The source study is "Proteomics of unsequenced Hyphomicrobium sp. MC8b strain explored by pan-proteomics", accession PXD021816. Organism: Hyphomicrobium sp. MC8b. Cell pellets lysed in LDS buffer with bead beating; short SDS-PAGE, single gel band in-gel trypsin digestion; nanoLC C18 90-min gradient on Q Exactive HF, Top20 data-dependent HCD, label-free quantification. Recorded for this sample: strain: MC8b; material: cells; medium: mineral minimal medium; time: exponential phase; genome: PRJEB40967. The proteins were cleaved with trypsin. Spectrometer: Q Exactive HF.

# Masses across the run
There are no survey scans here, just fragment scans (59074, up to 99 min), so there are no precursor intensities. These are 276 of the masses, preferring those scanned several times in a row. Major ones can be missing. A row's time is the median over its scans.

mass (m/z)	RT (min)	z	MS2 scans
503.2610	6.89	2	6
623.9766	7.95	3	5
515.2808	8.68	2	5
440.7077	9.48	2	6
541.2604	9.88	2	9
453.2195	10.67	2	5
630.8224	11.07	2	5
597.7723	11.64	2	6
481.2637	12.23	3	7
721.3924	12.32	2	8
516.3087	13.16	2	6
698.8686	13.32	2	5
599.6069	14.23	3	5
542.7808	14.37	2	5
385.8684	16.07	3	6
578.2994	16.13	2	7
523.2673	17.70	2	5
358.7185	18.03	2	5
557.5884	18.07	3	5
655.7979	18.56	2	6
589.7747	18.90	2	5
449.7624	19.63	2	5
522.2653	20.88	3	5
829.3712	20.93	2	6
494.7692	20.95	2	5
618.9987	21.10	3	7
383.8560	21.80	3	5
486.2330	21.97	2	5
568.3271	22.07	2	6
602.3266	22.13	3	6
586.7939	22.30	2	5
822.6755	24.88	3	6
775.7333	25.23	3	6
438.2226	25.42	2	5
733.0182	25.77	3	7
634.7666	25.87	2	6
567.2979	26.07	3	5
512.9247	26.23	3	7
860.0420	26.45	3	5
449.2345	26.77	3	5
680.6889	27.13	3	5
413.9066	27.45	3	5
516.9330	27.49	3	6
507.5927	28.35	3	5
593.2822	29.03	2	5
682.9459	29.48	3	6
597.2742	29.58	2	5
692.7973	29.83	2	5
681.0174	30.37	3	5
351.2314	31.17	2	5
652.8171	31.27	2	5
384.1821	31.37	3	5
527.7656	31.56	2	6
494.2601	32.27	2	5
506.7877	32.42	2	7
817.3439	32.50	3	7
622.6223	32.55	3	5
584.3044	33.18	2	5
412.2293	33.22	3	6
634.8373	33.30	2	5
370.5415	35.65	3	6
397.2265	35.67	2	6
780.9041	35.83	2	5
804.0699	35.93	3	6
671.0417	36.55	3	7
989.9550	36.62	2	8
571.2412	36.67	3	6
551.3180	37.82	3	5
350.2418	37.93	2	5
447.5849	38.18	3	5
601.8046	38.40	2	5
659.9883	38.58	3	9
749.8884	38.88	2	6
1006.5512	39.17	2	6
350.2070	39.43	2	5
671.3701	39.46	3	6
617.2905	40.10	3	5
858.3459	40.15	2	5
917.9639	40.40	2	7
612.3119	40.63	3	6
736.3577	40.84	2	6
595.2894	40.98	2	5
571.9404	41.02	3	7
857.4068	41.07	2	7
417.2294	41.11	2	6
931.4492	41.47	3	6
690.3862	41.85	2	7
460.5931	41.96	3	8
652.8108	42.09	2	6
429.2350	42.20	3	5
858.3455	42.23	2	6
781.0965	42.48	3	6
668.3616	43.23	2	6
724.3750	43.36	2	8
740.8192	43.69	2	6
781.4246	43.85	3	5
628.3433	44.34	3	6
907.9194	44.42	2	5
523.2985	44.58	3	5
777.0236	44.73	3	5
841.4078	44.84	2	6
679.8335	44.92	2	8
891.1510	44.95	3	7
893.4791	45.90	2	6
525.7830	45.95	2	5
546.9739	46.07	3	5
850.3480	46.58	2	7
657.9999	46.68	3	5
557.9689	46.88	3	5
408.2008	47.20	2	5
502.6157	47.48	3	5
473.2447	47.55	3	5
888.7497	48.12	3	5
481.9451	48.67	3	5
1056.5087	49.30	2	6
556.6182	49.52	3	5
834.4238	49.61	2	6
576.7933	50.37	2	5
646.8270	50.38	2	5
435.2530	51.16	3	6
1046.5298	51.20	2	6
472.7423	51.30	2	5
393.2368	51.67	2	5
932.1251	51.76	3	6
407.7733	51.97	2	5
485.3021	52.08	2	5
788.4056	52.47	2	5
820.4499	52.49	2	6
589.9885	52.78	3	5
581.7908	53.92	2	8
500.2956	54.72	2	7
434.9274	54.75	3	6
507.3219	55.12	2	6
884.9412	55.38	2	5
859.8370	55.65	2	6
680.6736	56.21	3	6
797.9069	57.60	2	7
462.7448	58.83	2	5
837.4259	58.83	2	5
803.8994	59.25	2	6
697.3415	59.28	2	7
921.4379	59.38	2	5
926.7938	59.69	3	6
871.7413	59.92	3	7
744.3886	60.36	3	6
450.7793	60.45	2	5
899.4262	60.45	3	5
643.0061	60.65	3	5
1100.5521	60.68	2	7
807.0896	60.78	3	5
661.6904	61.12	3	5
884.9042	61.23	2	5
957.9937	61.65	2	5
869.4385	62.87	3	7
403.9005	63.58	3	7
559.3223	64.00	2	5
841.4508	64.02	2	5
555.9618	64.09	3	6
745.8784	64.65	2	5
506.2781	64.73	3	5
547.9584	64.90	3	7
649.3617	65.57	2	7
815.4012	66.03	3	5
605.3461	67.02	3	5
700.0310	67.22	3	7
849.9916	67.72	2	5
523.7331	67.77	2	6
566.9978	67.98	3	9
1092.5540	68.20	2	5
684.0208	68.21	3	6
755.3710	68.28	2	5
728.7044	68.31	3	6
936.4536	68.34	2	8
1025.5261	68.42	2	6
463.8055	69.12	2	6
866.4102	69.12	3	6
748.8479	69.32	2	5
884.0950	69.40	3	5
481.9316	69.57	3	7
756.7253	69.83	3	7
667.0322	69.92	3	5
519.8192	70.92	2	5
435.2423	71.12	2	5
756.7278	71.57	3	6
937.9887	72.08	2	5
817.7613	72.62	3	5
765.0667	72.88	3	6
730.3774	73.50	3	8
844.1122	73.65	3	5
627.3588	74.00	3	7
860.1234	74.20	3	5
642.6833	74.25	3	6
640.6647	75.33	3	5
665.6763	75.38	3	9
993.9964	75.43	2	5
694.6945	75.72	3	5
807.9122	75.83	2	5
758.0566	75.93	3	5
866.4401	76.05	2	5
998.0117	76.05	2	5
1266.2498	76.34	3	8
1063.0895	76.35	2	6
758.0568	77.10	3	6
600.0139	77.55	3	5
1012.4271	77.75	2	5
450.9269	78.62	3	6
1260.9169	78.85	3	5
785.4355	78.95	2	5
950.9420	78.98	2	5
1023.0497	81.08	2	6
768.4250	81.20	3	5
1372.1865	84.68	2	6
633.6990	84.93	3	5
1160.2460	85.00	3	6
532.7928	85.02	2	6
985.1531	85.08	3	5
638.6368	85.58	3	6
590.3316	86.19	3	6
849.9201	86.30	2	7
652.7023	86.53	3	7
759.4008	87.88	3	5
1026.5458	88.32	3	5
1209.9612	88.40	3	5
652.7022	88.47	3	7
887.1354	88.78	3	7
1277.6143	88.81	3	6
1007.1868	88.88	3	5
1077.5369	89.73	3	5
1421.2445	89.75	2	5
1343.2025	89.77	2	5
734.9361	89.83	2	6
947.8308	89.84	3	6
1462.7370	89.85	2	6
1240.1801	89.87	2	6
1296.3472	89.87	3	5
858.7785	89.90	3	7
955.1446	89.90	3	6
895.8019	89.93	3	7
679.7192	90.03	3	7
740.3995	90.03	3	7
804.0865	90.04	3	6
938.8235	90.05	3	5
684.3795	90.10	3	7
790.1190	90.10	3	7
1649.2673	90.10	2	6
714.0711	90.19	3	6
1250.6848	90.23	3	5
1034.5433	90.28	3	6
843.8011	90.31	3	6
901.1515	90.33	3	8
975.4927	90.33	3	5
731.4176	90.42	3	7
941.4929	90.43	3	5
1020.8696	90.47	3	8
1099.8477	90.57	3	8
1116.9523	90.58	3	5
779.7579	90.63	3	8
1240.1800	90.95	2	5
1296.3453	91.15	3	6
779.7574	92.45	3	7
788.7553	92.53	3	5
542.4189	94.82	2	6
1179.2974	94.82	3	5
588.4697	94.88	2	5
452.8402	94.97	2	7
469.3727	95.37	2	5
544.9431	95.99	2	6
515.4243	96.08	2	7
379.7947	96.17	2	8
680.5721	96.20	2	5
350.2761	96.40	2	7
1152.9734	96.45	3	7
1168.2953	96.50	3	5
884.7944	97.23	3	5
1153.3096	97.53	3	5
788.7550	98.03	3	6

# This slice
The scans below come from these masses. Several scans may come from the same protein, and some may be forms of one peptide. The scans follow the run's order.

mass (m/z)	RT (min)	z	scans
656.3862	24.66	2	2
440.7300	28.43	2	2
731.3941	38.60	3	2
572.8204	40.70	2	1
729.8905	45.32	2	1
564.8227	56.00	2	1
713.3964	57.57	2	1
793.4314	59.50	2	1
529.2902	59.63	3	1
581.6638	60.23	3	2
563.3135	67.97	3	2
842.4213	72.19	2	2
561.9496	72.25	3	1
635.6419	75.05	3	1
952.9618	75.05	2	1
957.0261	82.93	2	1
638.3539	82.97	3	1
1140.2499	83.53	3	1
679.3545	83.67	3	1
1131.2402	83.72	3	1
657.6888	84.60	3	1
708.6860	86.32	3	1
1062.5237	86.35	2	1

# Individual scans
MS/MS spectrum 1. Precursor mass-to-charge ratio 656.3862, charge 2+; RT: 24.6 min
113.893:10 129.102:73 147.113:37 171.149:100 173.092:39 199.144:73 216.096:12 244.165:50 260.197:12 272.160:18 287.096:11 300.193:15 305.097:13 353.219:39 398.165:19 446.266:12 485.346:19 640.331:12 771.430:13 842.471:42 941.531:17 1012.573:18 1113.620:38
Leading candidate: VVTAVANGDLKPK
Certainty: 99%
From: histidine kinase (SAMN04488557_1675, A0A1I7NDD5, Hyphomicrobium facile)
Annotated peaks: 129.10 y1-H2O, 147.11 y1, 171.15 a2, 173.09 internal TA, 199.14 b2, 244.17 y2, 272.16 internal VTA, 287.10 internal NGD, 300.19 b3, 353.22 b4-H2O, 485.35 y4, 771.43 y7, 842.47 y8, 941.53 y9, 1012.57 y10, 1113.62 y11

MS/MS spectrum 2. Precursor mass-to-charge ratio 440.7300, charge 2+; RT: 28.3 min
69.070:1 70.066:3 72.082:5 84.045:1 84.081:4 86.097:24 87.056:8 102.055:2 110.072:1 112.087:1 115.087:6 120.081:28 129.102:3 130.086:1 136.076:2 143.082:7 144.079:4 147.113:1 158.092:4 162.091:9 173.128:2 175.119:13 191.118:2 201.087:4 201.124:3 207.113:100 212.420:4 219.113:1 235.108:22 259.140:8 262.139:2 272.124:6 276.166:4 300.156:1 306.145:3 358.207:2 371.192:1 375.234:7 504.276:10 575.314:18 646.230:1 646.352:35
Leading candidate: SFAAEVTR
Certainty: 99%
From: histidine kinase (SAMN04488557_1675, A0A1I7NDD5, Hyphomicrobium facile)
Annotated peaks: 72.08 immonium V, 84.05 immonium E-H2O, 102.06 immonium E, 112.09 immonium R-NH3, 115.09 internal AA-CO, 120.08 immonium F, 143.08 internal AA, 158.09 y1-NH3, 173.13 internal VT-CO, 175.12 y1, 191.12 internal FA-CO, 201.09 internal AE, 201.12 internal VT, 207.11 a2, 219.11 internal FA, 235.11 b2, 259.14 y2-NH3, 272.12 internal AAE, 276.17 y2, 300.16 internal AEV, 306.15 b3, 358.21 y3-NH3, 371.19 internal AAEV, 375.23 y3, 504.28 y4, 575.31 y5, 646.35 y6

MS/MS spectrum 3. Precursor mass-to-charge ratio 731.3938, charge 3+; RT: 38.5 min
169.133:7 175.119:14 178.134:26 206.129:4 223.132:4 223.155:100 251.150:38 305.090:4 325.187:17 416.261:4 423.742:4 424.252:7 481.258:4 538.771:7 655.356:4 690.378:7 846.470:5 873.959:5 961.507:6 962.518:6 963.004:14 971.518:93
Leading candidate: HIPVQVLTLDDDRHHGLAR
Certainty: 90%
From: histidine kinase (SAMN04488557_1675, A0A1I7NDD5, Hyphomicrobium facile)
Annotated peaks: 175.12 y1, 223.16 a2, 251.15 b2, 325.19 internal PVQ, 416.26 y4, 423.74 y7++, 424.25 internal PVQV, 481.26 y8++, 538.77 y9++, 690.38 y6, 961.51 y8, 962.52 y17-H2O++, 963.00 y17-NH3++, 971.52 y17++

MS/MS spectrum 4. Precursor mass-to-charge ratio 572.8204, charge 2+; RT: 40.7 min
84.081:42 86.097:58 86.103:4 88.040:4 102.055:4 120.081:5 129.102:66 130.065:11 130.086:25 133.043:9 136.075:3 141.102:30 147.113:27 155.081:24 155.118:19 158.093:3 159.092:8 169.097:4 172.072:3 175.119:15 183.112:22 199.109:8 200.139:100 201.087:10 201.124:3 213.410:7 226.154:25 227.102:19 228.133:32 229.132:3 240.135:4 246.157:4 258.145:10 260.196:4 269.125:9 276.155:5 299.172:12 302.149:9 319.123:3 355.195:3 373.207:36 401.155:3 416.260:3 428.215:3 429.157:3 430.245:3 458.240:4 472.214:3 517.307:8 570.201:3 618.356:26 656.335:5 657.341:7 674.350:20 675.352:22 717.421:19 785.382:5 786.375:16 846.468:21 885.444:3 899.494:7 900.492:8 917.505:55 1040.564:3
Leading candidate: NIAEVTTAVAR
Certainty: 99%
From: histidine kinase (SAMN04488557_1675, A0A1I7NDD5, Hyphomicrobium facile)
Annotated peaks: 86.10 immonium L/I, 102.06 immonium E, 158.09 y1-NH3, 175.12 y1, 183.11 internal VT-H2O, 200.14 a2, 201.09 internal AE, 201.12 internal VT, 228.13 b2, 229.13 y2-NH3, 246.16 y2, 299.17 b3, 373.21 internal VTTA, 416.26 y4, 428.22 b4, 517.31 y5, 618.36 y6, 717.42 y7, 846.47 y8, 899.49 b9, 900.49 y9-NH3, 917.51 y9

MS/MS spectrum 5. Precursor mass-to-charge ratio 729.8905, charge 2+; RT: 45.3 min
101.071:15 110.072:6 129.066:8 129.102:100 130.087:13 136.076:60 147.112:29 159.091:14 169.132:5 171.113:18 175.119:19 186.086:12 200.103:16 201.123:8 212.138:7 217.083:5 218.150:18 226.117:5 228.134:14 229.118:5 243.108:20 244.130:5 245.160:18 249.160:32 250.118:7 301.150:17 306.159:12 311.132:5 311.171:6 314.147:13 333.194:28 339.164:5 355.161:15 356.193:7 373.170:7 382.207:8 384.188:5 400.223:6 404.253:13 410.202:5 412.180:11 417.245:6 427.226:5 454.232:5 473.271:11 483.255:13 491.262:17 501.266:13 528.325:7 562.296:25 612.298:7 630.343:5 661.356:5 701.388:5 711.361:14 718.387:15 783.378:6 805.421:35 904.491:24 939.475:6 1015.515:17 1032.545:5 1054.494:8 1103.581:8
Leading candidate: LGGQAQVSGVAGTWK
Certainty: 99%
From: histidine kinase (SAMN04488557_1675, A0A1I7NDD5, Hyphomicrobium facile)
Annotated peaks: 101.07 immonium Q, 129.10 y1-H2O, 130.09 y1-NH3, 147.11 y1, 159.09 immonium W, 171.11 b2, 226.12 internal VSG-H2O, 228.13 b3, 243.11 internal GGQ, 244.13 internal VSG, 314.15 internal GGQA, 333.19 y2, 339.16 b4-NH3, 356.19 b4, 410.20 b5-NH3, 427.23 b5, 491.26 y4, 562.30 y5, 718.39 y7, 805.42 y8, 904.49 y9, 1015.52 y10-NH3, 1032.55 y10, 1103.58 y11

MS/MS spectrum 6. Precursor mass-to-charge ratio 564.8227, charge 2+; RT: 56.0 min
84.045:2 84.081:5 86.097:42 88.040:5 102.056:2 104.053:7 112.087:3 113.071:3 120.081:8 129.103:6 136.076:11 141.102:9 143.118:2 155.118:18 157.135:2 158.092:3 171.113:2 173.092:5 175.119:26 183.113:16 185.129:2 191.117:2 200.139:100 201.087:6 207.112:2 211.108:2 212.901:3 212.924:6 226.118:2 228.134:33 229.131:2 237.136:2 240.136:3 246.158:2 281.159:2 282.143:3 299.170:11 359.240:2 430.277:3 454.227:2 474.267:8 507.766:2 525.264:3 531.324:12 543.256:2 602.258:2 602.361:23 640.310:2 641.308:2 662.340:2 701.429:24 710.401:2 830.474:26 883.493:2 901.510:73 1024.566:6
Leading candidate: NIAEVATAIAR
Certainty: 99%
From: histidine kinase (SAMN04488557_1675, A0A1I7NDD5, Hyphomicrobium facile)
Annotated peaks: 84.05 immonium E-H2O, 86.10 immonium L/I, 102.06 immonium E, 112.09 immonium R-NH3, 143.12 internal VA-CO, 157.14 internal IA-CO, 158.09 y1-NH3, 171.11 internal VA, 173.09 internal AT, 175.12 y1, 185.13 internal IA, 200.14 a2, 201.09 internal AE, 211.11 b2-NH3, 228.13 b2, 229.13 y2-NH3, 246.16 y2, 281.16 b3-H2O, 282.14 b3-NH3, 299.17 b3, 359.24 y3, 430.28 y4, 531.32 y5, 602.36 y6, 701.43 y7, 830.47 y8, 883.49 b9, 901.51 y9

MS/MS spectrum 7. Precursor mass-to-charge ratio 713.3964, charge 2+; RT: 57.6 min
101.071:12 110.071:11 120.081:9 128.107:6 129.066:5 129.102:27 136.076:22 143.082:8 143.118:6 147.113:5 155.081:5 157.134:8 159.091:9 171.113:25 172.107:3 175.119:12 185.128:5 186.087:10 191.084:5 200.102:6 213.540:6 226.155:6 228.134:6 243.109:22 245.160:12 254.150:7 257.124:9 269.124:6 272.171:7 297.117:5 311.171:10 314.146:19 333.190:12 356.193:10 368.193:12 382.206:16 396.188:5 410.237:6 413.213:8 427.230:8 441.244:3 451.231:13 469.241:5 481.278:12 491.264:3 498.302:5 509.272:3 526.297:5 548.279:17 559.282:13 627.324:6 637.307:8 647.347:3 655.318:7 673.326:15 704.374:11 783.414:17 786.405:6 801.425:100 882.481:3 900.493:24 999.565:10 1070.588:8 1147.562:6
Leading candidate: LGGQAVVPGVGGTWK
Certainty: 99%
From: histidine kinase (SAMN04488557_1675, A0A1I7NDD5, Hyphomicrobium facile)
Annotated peaks: 101.07 immonium Q, 129.10 y1-H2O, 143.12 a2, 147.11 y1, 155.08 internal PG, 159.09 immonium W, 171.11 b2, 172.11 internal QA-CO, 186.09 internal GQ, 200.10 internal QA, 228.13 b3, 243.11 internal GGQ, 254.15 internal VPG, 257.12 internal GQA, 311.17 internal PGVG, 314.15 internal GGQA, 333.19 y2, 356.19 b4, 368.19 internal PGVGG, 427.23 b5, 469.24 internal PGVGGT, 491.26 y4, 498.30 a6, 509.27 b6-NH3, 526.30 b6, 548.28 y5, 647.35 y6, 704.37 y7, 783.41 y8-H2O, 801.43 y8, 882.48 y9-H2O, 900.49 y9, 999.57 y10, 1070.59 y11

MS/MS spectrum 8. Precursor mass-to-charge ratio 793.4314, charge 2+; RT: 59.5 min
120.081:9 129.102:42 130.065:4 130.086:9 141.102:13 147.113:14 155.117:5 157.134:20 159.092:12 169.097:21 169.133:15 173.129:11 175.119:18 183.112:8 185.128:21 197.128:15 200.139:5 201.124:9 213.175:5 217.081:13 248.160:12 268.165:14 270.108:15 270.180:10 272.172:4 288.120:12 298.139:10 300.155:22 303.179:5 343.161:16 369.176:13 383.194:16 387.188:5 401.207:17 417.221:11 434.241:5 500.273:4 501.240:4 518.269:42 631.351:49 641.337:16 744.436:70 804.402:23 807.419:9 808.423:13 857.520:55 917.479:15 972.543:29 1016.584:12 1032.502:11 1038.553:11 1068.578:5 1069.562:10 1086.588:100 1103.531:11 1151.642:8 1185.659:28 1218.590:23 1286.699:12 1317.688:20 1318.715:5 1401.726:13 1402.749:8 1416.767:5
Leading candidate: IADTVNDIIITNQR
Certainty: 99%
From: histidine kinase (SAMN04488557_1675, A0A1I7NDD5, Hyphomicrobium facile)
Annotated peaks: 157.13 a2, 173.13 internal TV-CO, 175.12 y1, 183.11 internal TV-H2O, 185.13 b2, 201.12 internal TV, 217.08 internal DT, 270.11 internal ADT-H2O, 288.12 internal ADT, 300.16 b3, 303.18 y2, 343.16 internal NDI, 383.19 b4-H2O, 387.19 internal ADTV, 401.21 b4, 417.22 y3, 500.27 b5, 501.24 y4-NH3, 518.27 y4, 631.35 y5, 744.44 y6, 857.52 y7, 972.54 y8, 1069.56 y9-NH3, 1086.59 y9, 1185.66 y10, 1286.70 y11, 1401.73 y12

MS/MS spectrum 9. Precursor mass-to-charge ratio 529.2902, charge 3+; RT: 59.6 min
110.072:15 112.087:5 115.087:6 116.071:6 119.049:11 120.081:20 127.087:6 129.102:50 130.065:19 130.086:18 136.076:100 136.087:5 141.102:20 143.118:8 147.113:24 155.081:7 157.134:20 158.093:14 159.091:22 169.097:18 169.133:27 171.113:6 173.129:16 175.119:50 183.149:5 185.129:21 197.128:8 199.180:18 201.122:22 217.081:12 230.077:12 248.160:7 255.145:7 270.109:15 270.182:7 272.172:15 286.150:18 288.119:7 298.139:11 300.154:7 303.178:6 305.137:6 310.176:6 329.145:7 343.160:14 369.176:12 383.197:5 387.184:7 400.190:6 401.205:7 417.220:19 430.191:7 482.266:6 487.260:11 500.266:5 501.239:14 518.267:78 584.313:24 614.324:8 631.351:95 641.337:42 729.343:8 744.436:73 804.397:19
Same neutral mass as scan 8, at another charge and at about the same time. Shared peaks include that scan's b4, b5, y1, y2, y3, y4, y5 and y6.
Leading candidate: IADTVNDIIITNQR
Certainty: 99%
From: histidine kinase (SAMN04488557_1675, A0A1I7NDD5, Hyphomicrobium facile)
Annotated peaks: 112.09 immonium R-NH3, 157.13 a2, 158.09 y1-NH3, 175.12 y1, 185.13 b2, 270.11 internal ADT-H2O, 286.15 y2-NH3, 288.12 internal ADT, 300.15 b3, 303.18 y2, 329.15 internal VND, 343.16 internal NDI, 383.20 b4-H2O, 387.18 internal ADTV, 400.19 y3-NH3, 401.21 b4, 417.22 y3, 430.19 internal DTVN, 482.27 b5-H2O, 500.27 b5, 501.24 y4-NH3, 518.27 y4, 631.35 y5, 729.34 b7, 744.44 y6

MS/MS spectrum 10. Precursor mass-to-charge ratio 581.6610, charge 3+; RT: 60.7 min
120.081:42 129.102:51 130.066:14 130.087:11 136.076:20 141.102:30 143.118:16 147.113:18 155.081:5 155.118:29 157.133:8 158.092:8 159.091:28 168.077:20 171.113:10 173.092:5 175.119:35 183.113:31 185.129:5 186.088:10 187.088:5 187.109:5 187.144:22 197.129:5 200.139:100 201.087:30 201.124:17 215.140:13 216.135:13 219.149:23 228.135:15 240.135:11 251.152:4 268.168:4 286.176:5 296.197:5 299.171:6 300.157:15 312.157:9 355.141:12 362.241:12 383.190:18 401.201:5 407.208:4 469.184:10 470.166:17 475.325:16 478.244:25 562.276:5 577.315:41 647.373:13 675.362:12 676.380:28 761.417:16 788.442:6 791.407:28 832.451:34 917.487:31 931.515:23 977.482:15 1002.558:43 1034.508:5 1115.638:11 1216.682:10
Leading candidate: NIAEVTIAVANGDLSKK
Certainty: 99%
From: a variant or close relative of histidine kinase (SAMN04488557_1675, A0A1I7NDD5, Hyphomicrobium facile)
Annotated peaks: 129.10 y1-H2O, 130.09 y1-NH3, 147.11 y1, 200.14 a2, 228.14 b2, 268.17 internal TIA-H2O, 286.18 internal TIA, 299.17 b3, 300.16 internal AEV, 362.24 y3, 401.20 internal AEVT, 475.33 y4, 647.37 y6, 761.42 y7, 832.45 y8, 931.52 y9, 1002.56 y10, 1115.64 y11, 1216.68 y12

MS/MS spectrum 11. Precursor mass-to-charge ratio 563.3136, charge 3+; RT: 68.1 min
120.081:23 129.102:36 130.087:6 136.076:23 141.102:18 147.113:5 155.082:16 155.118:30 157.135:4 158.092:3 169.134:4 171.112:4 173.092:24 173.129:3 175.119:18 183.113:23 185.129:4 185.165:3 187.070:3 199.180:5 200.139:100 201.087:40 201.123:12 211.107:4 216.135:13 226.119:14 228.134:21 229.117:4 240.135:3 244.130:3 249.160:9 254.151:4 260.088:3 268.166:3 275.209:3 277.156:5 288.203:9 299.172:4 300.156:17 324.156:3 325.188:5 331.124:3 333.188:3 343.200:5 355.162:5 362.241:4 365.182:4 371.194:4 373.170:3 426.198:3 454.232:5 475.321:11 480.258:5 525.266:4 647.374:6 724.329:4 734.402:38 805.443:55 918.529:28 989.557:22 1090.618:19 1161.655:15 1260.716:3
Leading candidate: NIAEVATAIASGDLSKK
Certainty: 99%
From: histidine kinase (SAMN04488557_1675, A0A1I7NDD5, Hyphomicrobium facile)
Annotated peaks: 129.10 y1-H2O, 130.09 y1-NH3, 147.11 y1, 155.08 internal AT-H2O, 157.14 internal IA-CO, 171.11 internal VA, 173.09 internal AT, 173.13 internal LS-CO, 183.11 internal LS-H2O, 185.13 internal IA, 200.14 a2, 201.09 internal AE, 201.12 internal LS, 211.11 b2-NH3, 216.14 internal SK, 226.12 internal ATA-H2O, 228.13 b2, 229.12 internal EV, 244.13 internal ATA, 260.09 internal SGD, 275.21 y2, 299.17 b3, 300.16 internal AEV, 331.12 internal ASGD, 343.20 internal VATA, 362.24 y3, 371.19 internal AEVA, 373.17 internal SGDL, 475.32 y4, 647.37 y6, 734.40 y7, 805.44 y8, 918.53 y9, 989.56 y10, 1090.62 y11, 1161.66 y12, 1260.72 y13

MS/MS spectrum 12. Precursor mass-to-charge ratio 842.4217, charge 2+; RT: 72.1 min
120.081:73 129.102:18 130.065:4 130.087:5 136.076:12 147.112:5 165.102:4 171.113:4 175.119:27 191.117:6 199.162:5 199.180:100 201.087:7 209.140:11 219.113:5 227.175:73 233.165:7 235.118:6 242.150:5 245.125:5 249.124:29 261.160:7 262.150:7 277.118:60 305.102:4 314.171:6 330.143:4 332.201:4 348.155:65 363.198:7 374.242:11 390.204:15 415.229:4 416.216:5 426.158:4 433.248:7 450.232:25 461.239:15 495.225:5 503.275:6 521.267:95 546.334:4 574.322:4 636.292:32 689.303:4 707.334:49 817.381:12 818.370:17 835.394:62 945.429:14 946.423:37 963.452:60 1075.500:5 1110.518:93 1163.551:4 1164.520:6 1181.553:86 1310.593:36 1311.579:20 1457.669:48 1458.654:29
Leading candidate: LIFEAFQQADASTSR
Certainty: 50%
Could also be: IIFEAFQQADASTSR, probability 50%
From: histidine kinase (SAMN04488557_1675, A0A1I7NDD5, Hyphomicrobium facile)
Annotated peaks (first sequence): 120.08 immonium F, 175.12 y1, 191.12 internal AF-CO, 199.18 a2, 201.09 internal EA, 219.11 internal AF, 227.18 b2, 233.17 internal IF-CO, 245.13 y2-NH3, 249.12 internal FE-CO, 261.16 internal IF, 262.15 y2, 277.12 internal FE, 330.14 internal FEA-H2O, 348.16 internal FEA, 363.20 y3, 374.24 b3, 390.20 internal IFE, 450.23 y4, 461.24 internal IFEA, 495.23 internal FEAF, 521.27 y5, 574.32 b5, 636.29 y6, 707.33 y7, 817.38 y8-H2O, 818.37 y8-NH3, 835.39 y8, 945.43 y9-H2O, 946.42 y9-NH3, 963.45 y9, 1110.52 y10, 1163.55 b10, 1164.52 y11-NH3, 1181.55 y11, 1310.59 y12, 1457.67 y13

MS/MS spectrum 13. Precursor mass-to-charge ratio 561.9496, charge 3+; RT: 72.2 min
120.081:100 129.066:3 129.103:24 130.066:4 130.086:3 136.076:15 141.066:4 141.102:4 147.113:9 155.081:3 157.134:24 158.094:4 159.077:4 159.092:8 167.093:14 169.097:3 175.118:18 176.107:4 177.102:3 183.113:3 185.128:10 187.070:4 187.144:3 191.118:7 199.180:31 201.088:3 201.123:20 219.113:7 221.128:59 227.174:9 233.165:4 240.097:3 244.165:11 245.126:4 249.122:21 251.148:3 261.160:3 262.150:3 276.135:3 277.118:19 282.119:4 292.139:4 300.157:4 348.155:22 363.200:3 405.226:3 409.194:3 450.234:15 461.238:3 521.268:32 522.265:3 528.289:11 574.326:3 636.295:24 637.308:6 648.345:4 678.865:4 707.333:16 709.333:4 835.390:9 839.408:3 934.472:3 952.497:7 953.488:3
Leading candidate: LIFEAFQQADASTSR
Certainty: 50%
Could also be: IIFEAFQQADASTSR, probability 50%
From: histidine kinase (SAMN04488557_1675, A0A1I7NDD5, Hyphomicrobium facile)
Annotated peaks (first sequence): 120.08 immonium F, 141.07 internal AS-H2O, 158.09 y1-NH3, 159.08 internal AS, 175.12 y1, 187.07 internal AD, 191.12 internal AF-CO, 199.18 a2, 201.09 internal EA, 219.11 internal AF, 227.17 b2, 233.17 internal IF-CO, 245.13 y2-NH3, 249.12 internal FE-CO, 261.16 internal IF, 262.15 y2, 276.14 internal FQ, 277.12 internal FE, 348.16 internal FEA, 363.20 y3, 409.19 y8-H2O++, 450.23 y4, 461.24 internal IFEA, 521.27 y5, 574.33 b5, 636.30 y6, 707.33 y7, 835.39 y8

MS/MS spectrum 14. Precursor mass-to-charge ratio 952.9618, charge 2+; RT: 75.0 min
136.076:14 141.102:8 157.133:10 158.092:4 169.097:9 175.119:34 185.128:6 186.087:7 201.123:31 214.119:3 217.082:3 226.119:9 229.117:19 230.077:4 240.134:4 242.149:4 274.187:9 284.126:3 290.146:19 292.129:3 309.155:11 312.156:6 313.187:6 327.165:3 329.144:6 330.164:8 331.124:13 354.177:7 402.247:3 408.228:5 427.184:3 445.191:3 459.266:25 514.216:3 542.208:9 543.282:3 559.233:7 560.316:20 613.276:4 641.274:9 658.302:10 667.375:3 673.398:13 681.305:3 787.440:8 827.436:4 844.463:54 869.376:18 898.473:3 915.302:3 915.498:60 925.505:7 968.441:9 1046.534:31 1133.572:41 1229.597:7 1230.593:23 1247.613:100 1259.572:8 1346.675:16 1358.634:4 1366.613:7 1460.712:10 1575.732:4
Leading candidate: DLTDNVNSMAGNLTGQVR
Certainty: 99%
From: histidine kinase (SAMN04488557_1675, A0A1I7NDD5, Hyphomicrobium facile)
Annotated peaks: 158.09 y1-NH3, 175.12 y1, 186.09 internal GQ, 201.12 a2, 214.12 internal NV, 217.08 internal TD, 229.12 b2, 230.08 internal DN, 274.19 y2, 312.16 b3-H2O, 329.14 internal DNV, 330.16 b3, 331.12 internal TDN, 402.25 y3, 427.18 b4-H2O, 445.19 b4, 459.27 y4, 542.21 b5-NH3, 543.28 y5-NH3, 559.23 b5, 560.32 y5, 641.27 b6-NH3, 658.30 b6, 673.40 y6, 787.44 y7, 827.44 y8-NH3, 844.46 y8, 898.47 y9-NH3, 915.50 y9, 1046.53 y10, 1133.57 y11, 1229.60 y12-H2O, 1230.59 y12-NH3, 1247.61 y12, 1346.68 y13, 1460.71 y14, 1575.73 y15

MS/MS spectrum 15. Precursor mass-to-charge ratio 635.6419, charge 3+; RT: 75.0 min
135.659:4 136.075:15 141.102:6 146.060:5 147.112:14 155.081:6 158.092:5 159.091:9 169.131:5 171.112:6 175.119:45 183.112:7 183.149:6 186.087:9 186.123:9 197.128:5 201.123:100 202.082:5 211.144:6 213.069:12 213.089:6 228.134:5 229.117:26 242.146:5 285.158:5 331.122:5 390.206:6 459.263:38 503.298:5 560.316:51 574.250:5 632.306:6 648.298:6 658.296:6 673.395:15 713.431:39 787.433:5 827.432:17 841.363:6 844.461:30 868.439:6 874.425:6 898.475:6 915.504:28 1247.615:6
The same neutral mass as scan 14, in a different charge state and at about the same time. The peaks in common include that scan's y1, y4, y5, y6, y7, y8, y9 and y12.
Leading candidate: DLTDNVNSMAGNLTGQVR
Certainty: 99%
From: histidine kinase (SAMN04488557_1675, A0A1I7NDD5, Hyphomicrobium facile)
Annotated peaks: 158.09 y1-NH3, 175.12 y1, 186.09 internal GQ, 201.12 a2, 202.08 internal NS, 228.13 internal NL, 229.12 b2, 331.12 internal TDN, 459.26 y4, 560.32 y5, 658.30 b6, 673.40 y6, 787.43 y7, 827.43 y8-NH3, 841.36 b8-H2O, 844.46 y8, 898.48 y9-NH3, 915.50 y9, 1247.62 y12

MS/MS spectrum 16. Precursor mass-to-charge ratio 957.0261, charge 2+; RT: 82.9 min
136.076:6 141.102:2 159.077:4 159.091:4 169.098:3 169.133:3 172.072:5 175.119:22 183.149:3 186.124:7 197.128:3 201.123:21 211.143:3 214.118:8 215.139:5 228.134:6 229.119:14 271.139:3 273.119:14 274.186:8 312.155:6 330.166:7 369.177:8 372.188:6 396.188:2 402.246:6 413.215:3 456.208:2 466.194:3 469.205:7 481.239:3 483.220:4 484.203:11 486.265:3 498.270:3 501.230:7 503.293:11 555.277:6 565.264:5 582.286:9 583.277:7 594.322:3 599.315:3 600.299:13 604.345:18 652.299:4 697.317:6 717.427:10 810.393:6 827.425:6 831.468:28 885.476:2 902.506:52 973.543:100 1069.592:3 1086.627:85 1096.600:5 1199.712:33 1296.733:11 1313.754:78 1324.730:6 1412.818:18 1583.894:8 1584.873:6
Leading candidate: DLTGNVNLLAANLTTQVR
Certainty: 99%
From: histidine kinase (SAMN04488557_1675, A0A1I7NDD5, Hyphomicrobium facile)
Annotated peaks: 159.08 internal TG, 172.07 internal GN, 175.12 y1, 186.12 internal NV-CO, 197.13 internal LT-H2O, 201.12 a2, 214.12 internal NV, 215.14 internal LT, 228.13 internal NL, 229.12 b2, 271.14 internal GNV, 273.12 internal TGN, 274.19 y2, 312.16 b3-H2O, 330.17 b3, 369.18 b4-H2O, 372.19 internal TGNV, 402.25 y3, 483.22 b5-H2O, 484.20 b5-NH3, 486.27 y4-NH3, 501.23 b5, 503.29 y4, 582.29 b6-H2O, 583.28 b6-NH3, 600.30 b6, 604.35 y5, 697.32 b7-NH3, 717.43 y6, 810.39 b8-NH3, 827.43 b8, 831.47 y7, 885.48 y8-NH3, 902.51 y8, 973.54 y9, 1069.59 y10-NH3, 1086.63 y10, 1199.71 y11, 1296.73 y12-NH3, 1313.75 y12, 1412.82 y13, 1583.89 y15

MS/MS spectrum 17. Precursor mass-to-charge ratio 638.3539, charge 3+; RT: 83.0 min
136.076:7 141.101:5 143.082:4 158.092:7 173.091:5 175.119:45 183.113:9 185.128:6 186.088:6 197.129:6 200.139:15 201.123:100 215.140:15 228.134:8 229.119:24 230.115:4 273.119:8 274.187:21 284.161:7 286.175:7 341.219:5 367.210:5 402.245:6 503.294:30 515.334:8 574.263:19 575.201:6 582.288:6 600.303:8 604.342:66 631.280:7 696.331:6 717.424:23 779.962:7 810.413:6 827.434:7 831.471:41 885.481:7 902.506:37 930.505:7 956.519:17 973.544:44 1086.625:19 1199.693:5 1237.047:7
The same neutral mass as scan 16, in a different charge state and at about the same time. Recurring here: scan 16's y3, y4, y5, y6, y7, y8, y9 and y10.
Leading candidate: DLTGNVNLLAANLTTQVR
Certainty: 99%
From: histidine kinase (SAMN04488557_1675, A0A1I7NDD5, Hyphomicrobium facile)
Annotated peaks: 143.08 internal AA, 158.09 y1-NH3, 175.12 y1, 185.13 internal LA, 186.09 internal AN, 197.13 internal LT-H2O, 200.14 internal NL-CO, 201.12 a2, 215.14 internal LT, 228.13 internal NL, 229.12 b2, 230.12 internal TQ, 273.12 internal TGN, 274.19 y2, 341.22 internal NLL, 402.25 y3, 503.29 y4, 582.29 b6-H2O, 600.30 b6, 604.34 y5, 696.33 b7-H2O, 717.42 y6, 827.43 b8, 831.47 y7, 885.48 y8-NH3, 902.51 y8, 956.52 y9-NH3, 973.54 y9, 1086.63 y10

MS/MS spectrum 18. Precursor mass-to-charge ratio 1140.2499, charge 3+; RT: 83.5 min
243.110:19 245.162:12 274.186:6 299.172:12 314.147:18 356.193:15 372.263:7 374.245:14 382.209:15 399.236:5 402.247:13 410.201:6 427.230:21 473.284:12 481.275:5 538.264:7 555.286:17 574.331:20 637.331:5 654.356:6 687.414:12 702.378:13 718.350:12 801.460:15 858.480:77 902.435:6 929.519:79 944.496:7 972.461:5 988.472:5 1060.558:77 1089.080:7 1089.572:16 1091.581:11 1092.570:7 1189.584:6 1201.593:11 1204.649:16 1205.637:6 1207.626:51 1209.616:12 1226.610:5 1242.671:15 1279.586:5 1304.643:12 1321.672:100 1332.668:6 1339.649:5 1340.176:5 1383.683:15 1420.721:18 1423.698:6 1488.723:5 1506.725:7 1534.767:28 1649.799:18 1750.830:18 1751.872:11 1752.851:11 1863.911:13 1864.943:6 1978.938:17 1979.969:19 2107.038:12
Compared with scan 5, this peptide measures about 1959.96 Da heavier. Shared peaks include scan 5's b4 and b5. Shifted by that mass: that scan's y1 to 2107.04 (y19 here).
Leading candidate: LGGQAQVSGVAGTWKDLTDNVNFMAGNLTAQVR
Certainty: 99%
From: histidine kinase (SAMN04488557_1675, A0A1I7NDD5, Hyphomicrobium facile)
Annotated peaks: 243.11 internal GGQ, 274.19 y2, 299.17 internal AQV, 314.15 internal GGQA, 356.19 b4, 399.24 a5, 402.25 y3, 410.20 b5-NH3, 427.23 b5, 473.28 y4, 538.26 b6-NH3, 555.29 b6, 574.33 y5, 637.33 b7-NH3, 654.36 b7, 687.41 y6, 801.46 y7, 858.48 y8, 929.52 y9, 1060.56 y10, 1207.63 y11, 1304.64 y12-NH3, 1321.67 y12, 1339.65 y25++, 1420.72 y13, 1423.70 y27-H2O++, 1534.77 y14, 1649.80 y15, 1750.83 y16, 1863.91 y17, 1978.94 y18, 2107.04 y19

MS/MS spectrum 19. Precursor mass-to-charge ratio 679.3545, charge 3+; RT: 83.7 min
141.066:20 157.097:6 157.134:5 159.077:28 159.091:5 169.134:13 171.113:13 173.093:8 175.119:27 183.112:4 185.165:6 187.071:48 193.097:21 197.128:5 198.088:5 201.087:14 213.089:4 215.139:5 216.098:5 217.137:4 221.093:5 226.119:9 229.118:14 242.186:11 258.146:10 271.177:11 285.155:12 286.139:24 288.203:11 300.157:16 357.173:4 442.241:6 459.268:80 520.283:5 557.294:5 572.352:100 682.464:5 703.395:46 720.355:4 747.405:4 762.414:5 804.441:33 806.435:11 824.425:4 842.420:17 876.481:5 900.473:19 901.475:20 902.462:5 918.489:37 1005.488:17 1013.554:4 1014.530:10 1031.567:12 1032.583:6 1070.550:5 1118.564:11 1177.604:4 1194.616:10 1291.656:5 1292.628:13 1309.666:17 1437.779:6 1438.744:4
Leading candidate: GEVAELKDYINTMIGNLR
Certainty: 99%
From: histidine kinase (SAMN04488557_1675, A0A1I7NDD5, Hyphomicrobium facile)
Annotated peaks: 159.08 a2, 171.11 internal VA, 173.09 internal AE-CO, 175.12 y1, 187.07 b2, 198.09 internal NT-H2O, 201.09 internal AE, 216.10 internal NT, 229.12 internal EV, 242.19 internal LK, 258.15 a3, 271.18 y2-NH3, 285.16 internal IGN, 286.14 b3, 288.20 y2, 300.16 internal EVA, 357.17 b4, 442.24 y4-NH3, 459.27 y4, 572.35 y5, 703.40 y6, 804.44 y7, 824.43 b8-H2O, 842.42 b8, 900.47 y8-H2O, 901.48 y8-H2O isotope, 918.49 y8, 1005.49 b9, 1013.55 y9-H2O, 1014.53 y9-NH3, 1031.57 y9, 1118.56 b10, 1177.60 y10-NH3, 1194.62 y10, 1291.66 y11-H2O, 1292.63 y11-NH3, 1309.67 y11

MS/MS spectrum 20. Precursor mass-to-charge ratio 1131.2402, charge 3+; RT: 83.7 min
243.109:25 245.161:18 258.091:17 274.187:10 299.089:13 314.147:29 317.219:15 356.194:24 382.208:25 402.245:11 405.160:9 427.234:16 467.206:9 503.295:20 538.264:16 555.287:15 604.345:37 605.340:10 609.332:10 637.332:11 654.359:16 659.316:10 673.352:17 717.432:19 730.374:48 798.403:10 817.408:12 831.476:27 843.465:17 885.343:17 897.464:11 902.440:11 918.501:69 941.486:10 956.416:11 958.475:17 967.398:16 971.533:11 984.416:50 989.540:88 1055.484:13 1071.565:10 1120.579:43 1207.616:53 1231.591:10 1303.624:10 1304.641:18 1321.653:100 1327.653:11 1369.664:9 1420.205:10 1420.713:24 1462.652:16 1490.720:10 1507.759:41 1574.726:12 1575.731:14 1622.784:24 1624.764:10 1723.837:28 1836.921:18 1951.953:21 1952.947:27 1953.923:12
Leading candidate: LGGQAQVSGVAGTWKDLTDSVNSMASNLTTQVR
Certainty: 99%
From: histidine kinase (SAMN04488557_1675, A0A1I7NDD5, Hyphomicrobium facile)
Annotated peaks: 243.11 internal GGQ, 274.19 y2, 314.15 internal GGQA, 356.19 b4, 402.25 y3, 427.23 b5, 503.30 y4, 538.26 b6-NH3, 555.29 b6, 604.35 y5, 637.33 b7-NH3, 654.36 b7, 717.43 y6, 798.40 b9, 831.48 y7, 897.46 b10, 918.50 y8, 971.53 y9-H2O, 989.54 y9, 1120.58 y10, 1207.62 y11, 1303.62 y12-H2O, 1304.64 y12-NH3, 1321.65 y12, 1369.66 y26++, 1420.71 y13, 1490.72 y14-NH3, 1507.76 y14, 1622.78 y15, 1723.84 y16, 1836.92 y17, 1951.95 y18, 1952.95 y18 isotope

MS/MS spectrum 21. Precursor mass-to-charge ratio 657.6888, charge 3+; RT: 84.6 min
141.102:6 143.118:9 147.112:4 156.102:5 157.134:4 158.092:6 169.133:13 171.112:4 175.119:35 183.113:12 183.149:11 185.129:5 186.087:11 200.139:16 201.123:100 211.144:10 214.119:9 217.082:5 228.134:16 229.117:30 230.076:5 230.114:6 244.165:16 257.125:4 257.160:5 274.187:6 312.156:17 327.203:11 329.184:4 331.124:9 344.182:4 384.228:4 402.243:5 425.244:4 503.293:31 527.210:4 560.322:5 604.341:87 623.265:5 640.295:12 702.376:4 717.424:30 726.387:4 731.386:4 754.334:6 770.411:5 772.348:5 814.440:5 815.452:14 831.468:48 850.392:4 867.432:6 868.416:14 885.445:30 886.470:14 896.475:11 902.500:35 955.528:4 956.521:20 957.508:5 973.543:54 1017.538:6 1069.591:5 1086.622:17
Leading candidate: DLTDNVNLLAANLTTQVR
Certainty: 99%
From: histidine kinase (SAMN04488557_1675, A0A1I7NDD5, Hyphomicrobium facile)
Annotated peaks: 157.13 internal LA-CO, 158.09 y1-NH3, 175.12 y1, 185.13 internal LA, 186.09 internal AN, 200.14 internal NL-CO, 201.12 a2, 214.12 internal NV, 217.08 internal TD, 228.13 internal NL, 229.12 b2, 230.08 internal DN, 230.11 internal TQ, 257.13 internal AAN, 257.16 y2-NH3, 274.19 y2, 312.16 b3-H2O, 327.20 internal VNL, 329.18 internal NLT, 331.12 internal TDN, 402.24 y3, 503.29 y4, 604.34 y5, 640.30 b6-H2O, 717.42 y6, 754.33 b7-H2O, 772.35 b7, 814.44 y7-NH3, 831.47 y7, 902.50 y8, 955.53 y9-H2O, 956.52 y9-NH3, 973.54 y9, 1069.59 y10-NH3, 1086.62 y10

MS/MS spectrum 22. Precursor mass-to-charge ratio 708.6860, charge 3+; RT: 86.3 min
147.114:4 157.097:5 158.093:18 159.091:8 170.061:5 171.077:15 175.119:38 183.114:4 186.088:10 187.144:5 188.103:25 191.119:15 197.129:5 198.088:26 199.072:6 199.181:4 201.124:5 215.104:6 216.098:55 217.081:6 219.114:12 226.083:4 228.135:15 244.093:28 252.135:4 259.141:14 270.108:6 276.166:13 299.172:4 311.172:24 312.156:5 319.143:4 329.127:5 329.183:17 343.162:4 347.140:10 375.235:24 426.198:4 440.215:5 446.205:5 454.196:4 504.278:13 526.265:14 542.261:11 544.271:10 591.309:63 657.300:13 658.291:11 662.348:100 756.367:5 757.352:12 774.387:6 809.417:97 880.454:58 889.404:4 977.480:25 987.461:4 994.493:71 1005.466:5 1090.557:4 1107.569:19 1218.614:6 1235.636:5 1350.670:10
Leading candidate: NTINTMVDQLNAFASEVTR
Certainty: 99%
From: histidine kinase (SAMN04488557_1675, A0A1I7NDD5, Hyphomicrobium facile)
Annotated peaks: 158.09 y1-NH3, 175.12 y1, 183.11 internal VT-H2O, 186.09 internal NA, 188.10 a2, 191.12 internal AF-CO, 198.09 b2-H2O, 199.07 b2-NH3, 201.12 internal VT, 215.10 internal VD, 216.10 b2, 217.08 internal SE, 219.11 internal AF, 228.14 internal IN, 244.09 internal DQ, 259.14 y2-NH3, 276.17 y2, 299.17 internal LNA, 311.17 b3-H2O, 312.16 b3-NH3, 329.13 internal NTM-H2O, 329.18 b3, 343.16 internal VDQ, 347.14 internal NTM, 375.24 y3, 426.20 b4-NH3, 446.21 internal NTMV, 504.28 y4, 526.27 b5-H2O, 544.27 b5, 591.31 y5, 657.30 b6-H2O, 658.29 b6-NH3, 662.35 y6, 756.37 b7-H2O, 757.35 b7-NH3, 774.39 b7, 809.42 y7, 880.45 y8, 889.40 b8, 977.48 y9-NH3, 994.49 y9, 1090.56 y10-NH3, 1107.57 y10, 1218.61 y11-NH3, 1235.64 y11, 1350.67 y12

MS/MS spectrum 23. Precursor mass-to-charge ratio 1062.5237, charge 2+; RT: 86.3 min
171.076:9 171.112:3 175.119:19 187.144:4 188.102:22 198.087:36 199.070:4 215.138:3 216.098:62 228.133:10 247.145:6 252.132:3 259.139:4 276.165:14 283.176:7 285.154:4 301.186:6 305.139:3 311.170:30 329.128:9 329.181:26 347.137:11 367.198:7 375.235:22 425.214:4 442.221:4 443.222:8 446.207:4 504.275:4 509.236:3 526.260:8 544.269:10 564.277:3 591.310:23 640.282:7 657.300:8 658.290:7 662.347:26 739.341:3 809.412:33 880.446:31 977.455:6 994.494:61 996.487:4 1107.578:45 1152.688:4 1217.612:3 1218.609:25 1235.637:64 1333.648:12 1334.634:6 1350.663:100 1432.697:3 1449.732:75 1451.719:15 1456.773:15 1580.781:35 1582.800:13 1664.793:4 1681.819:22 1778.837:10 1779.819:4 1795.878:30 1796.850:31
The same neutral mass as scan 22, in a different charge state and at about the same time. The peaks in common include scan 22's y5, y6, y7, y8, y9, y10, y11 and y12.
Leading candidate: NTINTMVDQLNAFASEVTR
Certainty: 99%
From: histidine kinase (SAMN04488557_1675, A0A1I7NDD5, Hyphomicrobium facile)
Annotated peaks: 175.12 y1, 187.14 internal TI-CO, 188.10 a2, 198.09 b2-H2O, 199.07 b2-NH3, 215.14 internal TI, 216.10 b2, 228.13 internal IN, 259.14 y2-NH3, 276.17 y2, 301.19 a3, 311.17 b3-H2O, 329.13 internal NTM-H2O, 329.18 b3, 347.14 internal NTM, 375.24 y3, 425.21 b4-H2O, 443.22 b4, 446.21 internal NTMV, 504.28 y4, 526.26 b5-H2O, 544.27 b5, 591.31 y5, 657.30 b6-H2O, 658.29 b6-NH3, 662.35 y6, 809.41 y7, 880.45 y8, 994.49 y9, 996.49 y18-H2O++, 1107.58 y10, 1217.61 y11-H2O, 1218.61 y11-NH3, 1235.64 y11, 1333.65 y12-NH3, 1350.66 y12, 1432.70 y13-NH3, 1449.73 y13, 1580.78 y14, 1664.79 y15-NH3, 1681.82 y15, 1778.84 y16-NH3, 1795.88 y16

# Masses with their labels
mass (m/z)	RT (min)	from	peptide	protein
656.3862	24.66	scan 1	VVTAVANGDLKPK	histidine kinase (A0A1I7NDD5)
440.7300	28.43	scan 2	SFAAEVTR	histidine kinase (A0A1I7NDD5)
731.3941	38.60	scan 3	HIPVQVLTLDDDRHHGLAR	histidine kinase (A0A1I7NDD5)
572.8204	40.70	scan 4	NIAEVTTAVAR	histidine kinase (A0A1I7NDD5)
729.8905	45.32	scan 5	LGGQAQVSGVAGTWK	histidine kinase (A0A1I7NDD5)
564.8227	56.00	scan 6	NIAEVATAIAR	histidine kinase (A0A1I7NDD5)
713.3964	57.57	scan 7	LGGQAVVPGVGGTWK	histidine kinase (A0A1I7NDD5)
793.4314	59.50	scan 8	IADTVNDIIITNQR	histidine kinase (A0A1I7NDD5)
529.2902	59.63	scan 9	IADTVNDIIITNQR	histidine kinase (A0A1I7NDD5)
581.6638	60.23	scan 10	NIAEVTIAVANGDLSKK	a variant or close relative of histidine kinase (A0A1I7NDD5)
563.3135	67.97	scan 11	NIAEVATAIASGDLSKK	histidine kinase (A0A1I7NDD5)
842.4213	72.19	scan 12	LIFEAFQQADASTSR (I or L uncertain)	histidine kinase (A0A1I7NDD5)
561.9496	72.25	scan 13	LIFEAFQQADASTSR (I or L uncertain)	histidine kinase (A0A1I7NDD5)
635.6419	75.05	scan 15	DLTDNVNSMAGNLTGQVR	histidine kinase (A0A1I7NDD5)
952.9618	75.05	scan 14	DLTDNVNSMAGNLTGQVR	histidine kinase (A0A1I7NDD5)
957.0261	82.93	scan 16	DLTGNVNLLAANLTTQVR	histidine kinase (A0A1I7NDD5)
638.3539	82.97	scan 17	DLTGNVNLLAANLTTQVR	histidine kinase (A0A1I7NDD5)
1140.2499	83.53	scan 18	LGGQAQVSGVAGTWKDLTDNVNFMAGNLTAQVR	histidine kinase (A0A1I7NDD5)
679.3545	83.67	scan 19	GEVAELKDYINTMIGNLR	histidine kinase (A0A1I7NDD5)
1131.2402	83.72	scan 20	LGGQAQVSGVAGTWKDLTDSVNSMASNLTTQVR	histidine kinase (A0A1I7NDD5)
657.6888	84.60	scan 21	DLTDNVNLLAANLTTQVR	histidine kinase (A0A1I7NDD5)
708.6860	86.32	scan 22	NTINTMVDQLNAFASEVTR	histidine kinase (A0A1I7NDD5)
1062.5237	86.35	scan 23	NTINTMVDQLNAFASEVTR	histidine kinase (A0A1I7NDD5)

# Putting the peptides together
- Scans 1, 2, 3, 4, 5, 6, 7, 8, 9, 10, 11, 12, 13, 14, 15, 16, 17, 18, 19, 20, 21, 22 and 23: 18 peptides of histidine kinase (SAMN04488557_1675, A0A1I7NDD5, Hyphomicrobium facile) or of its close relatives.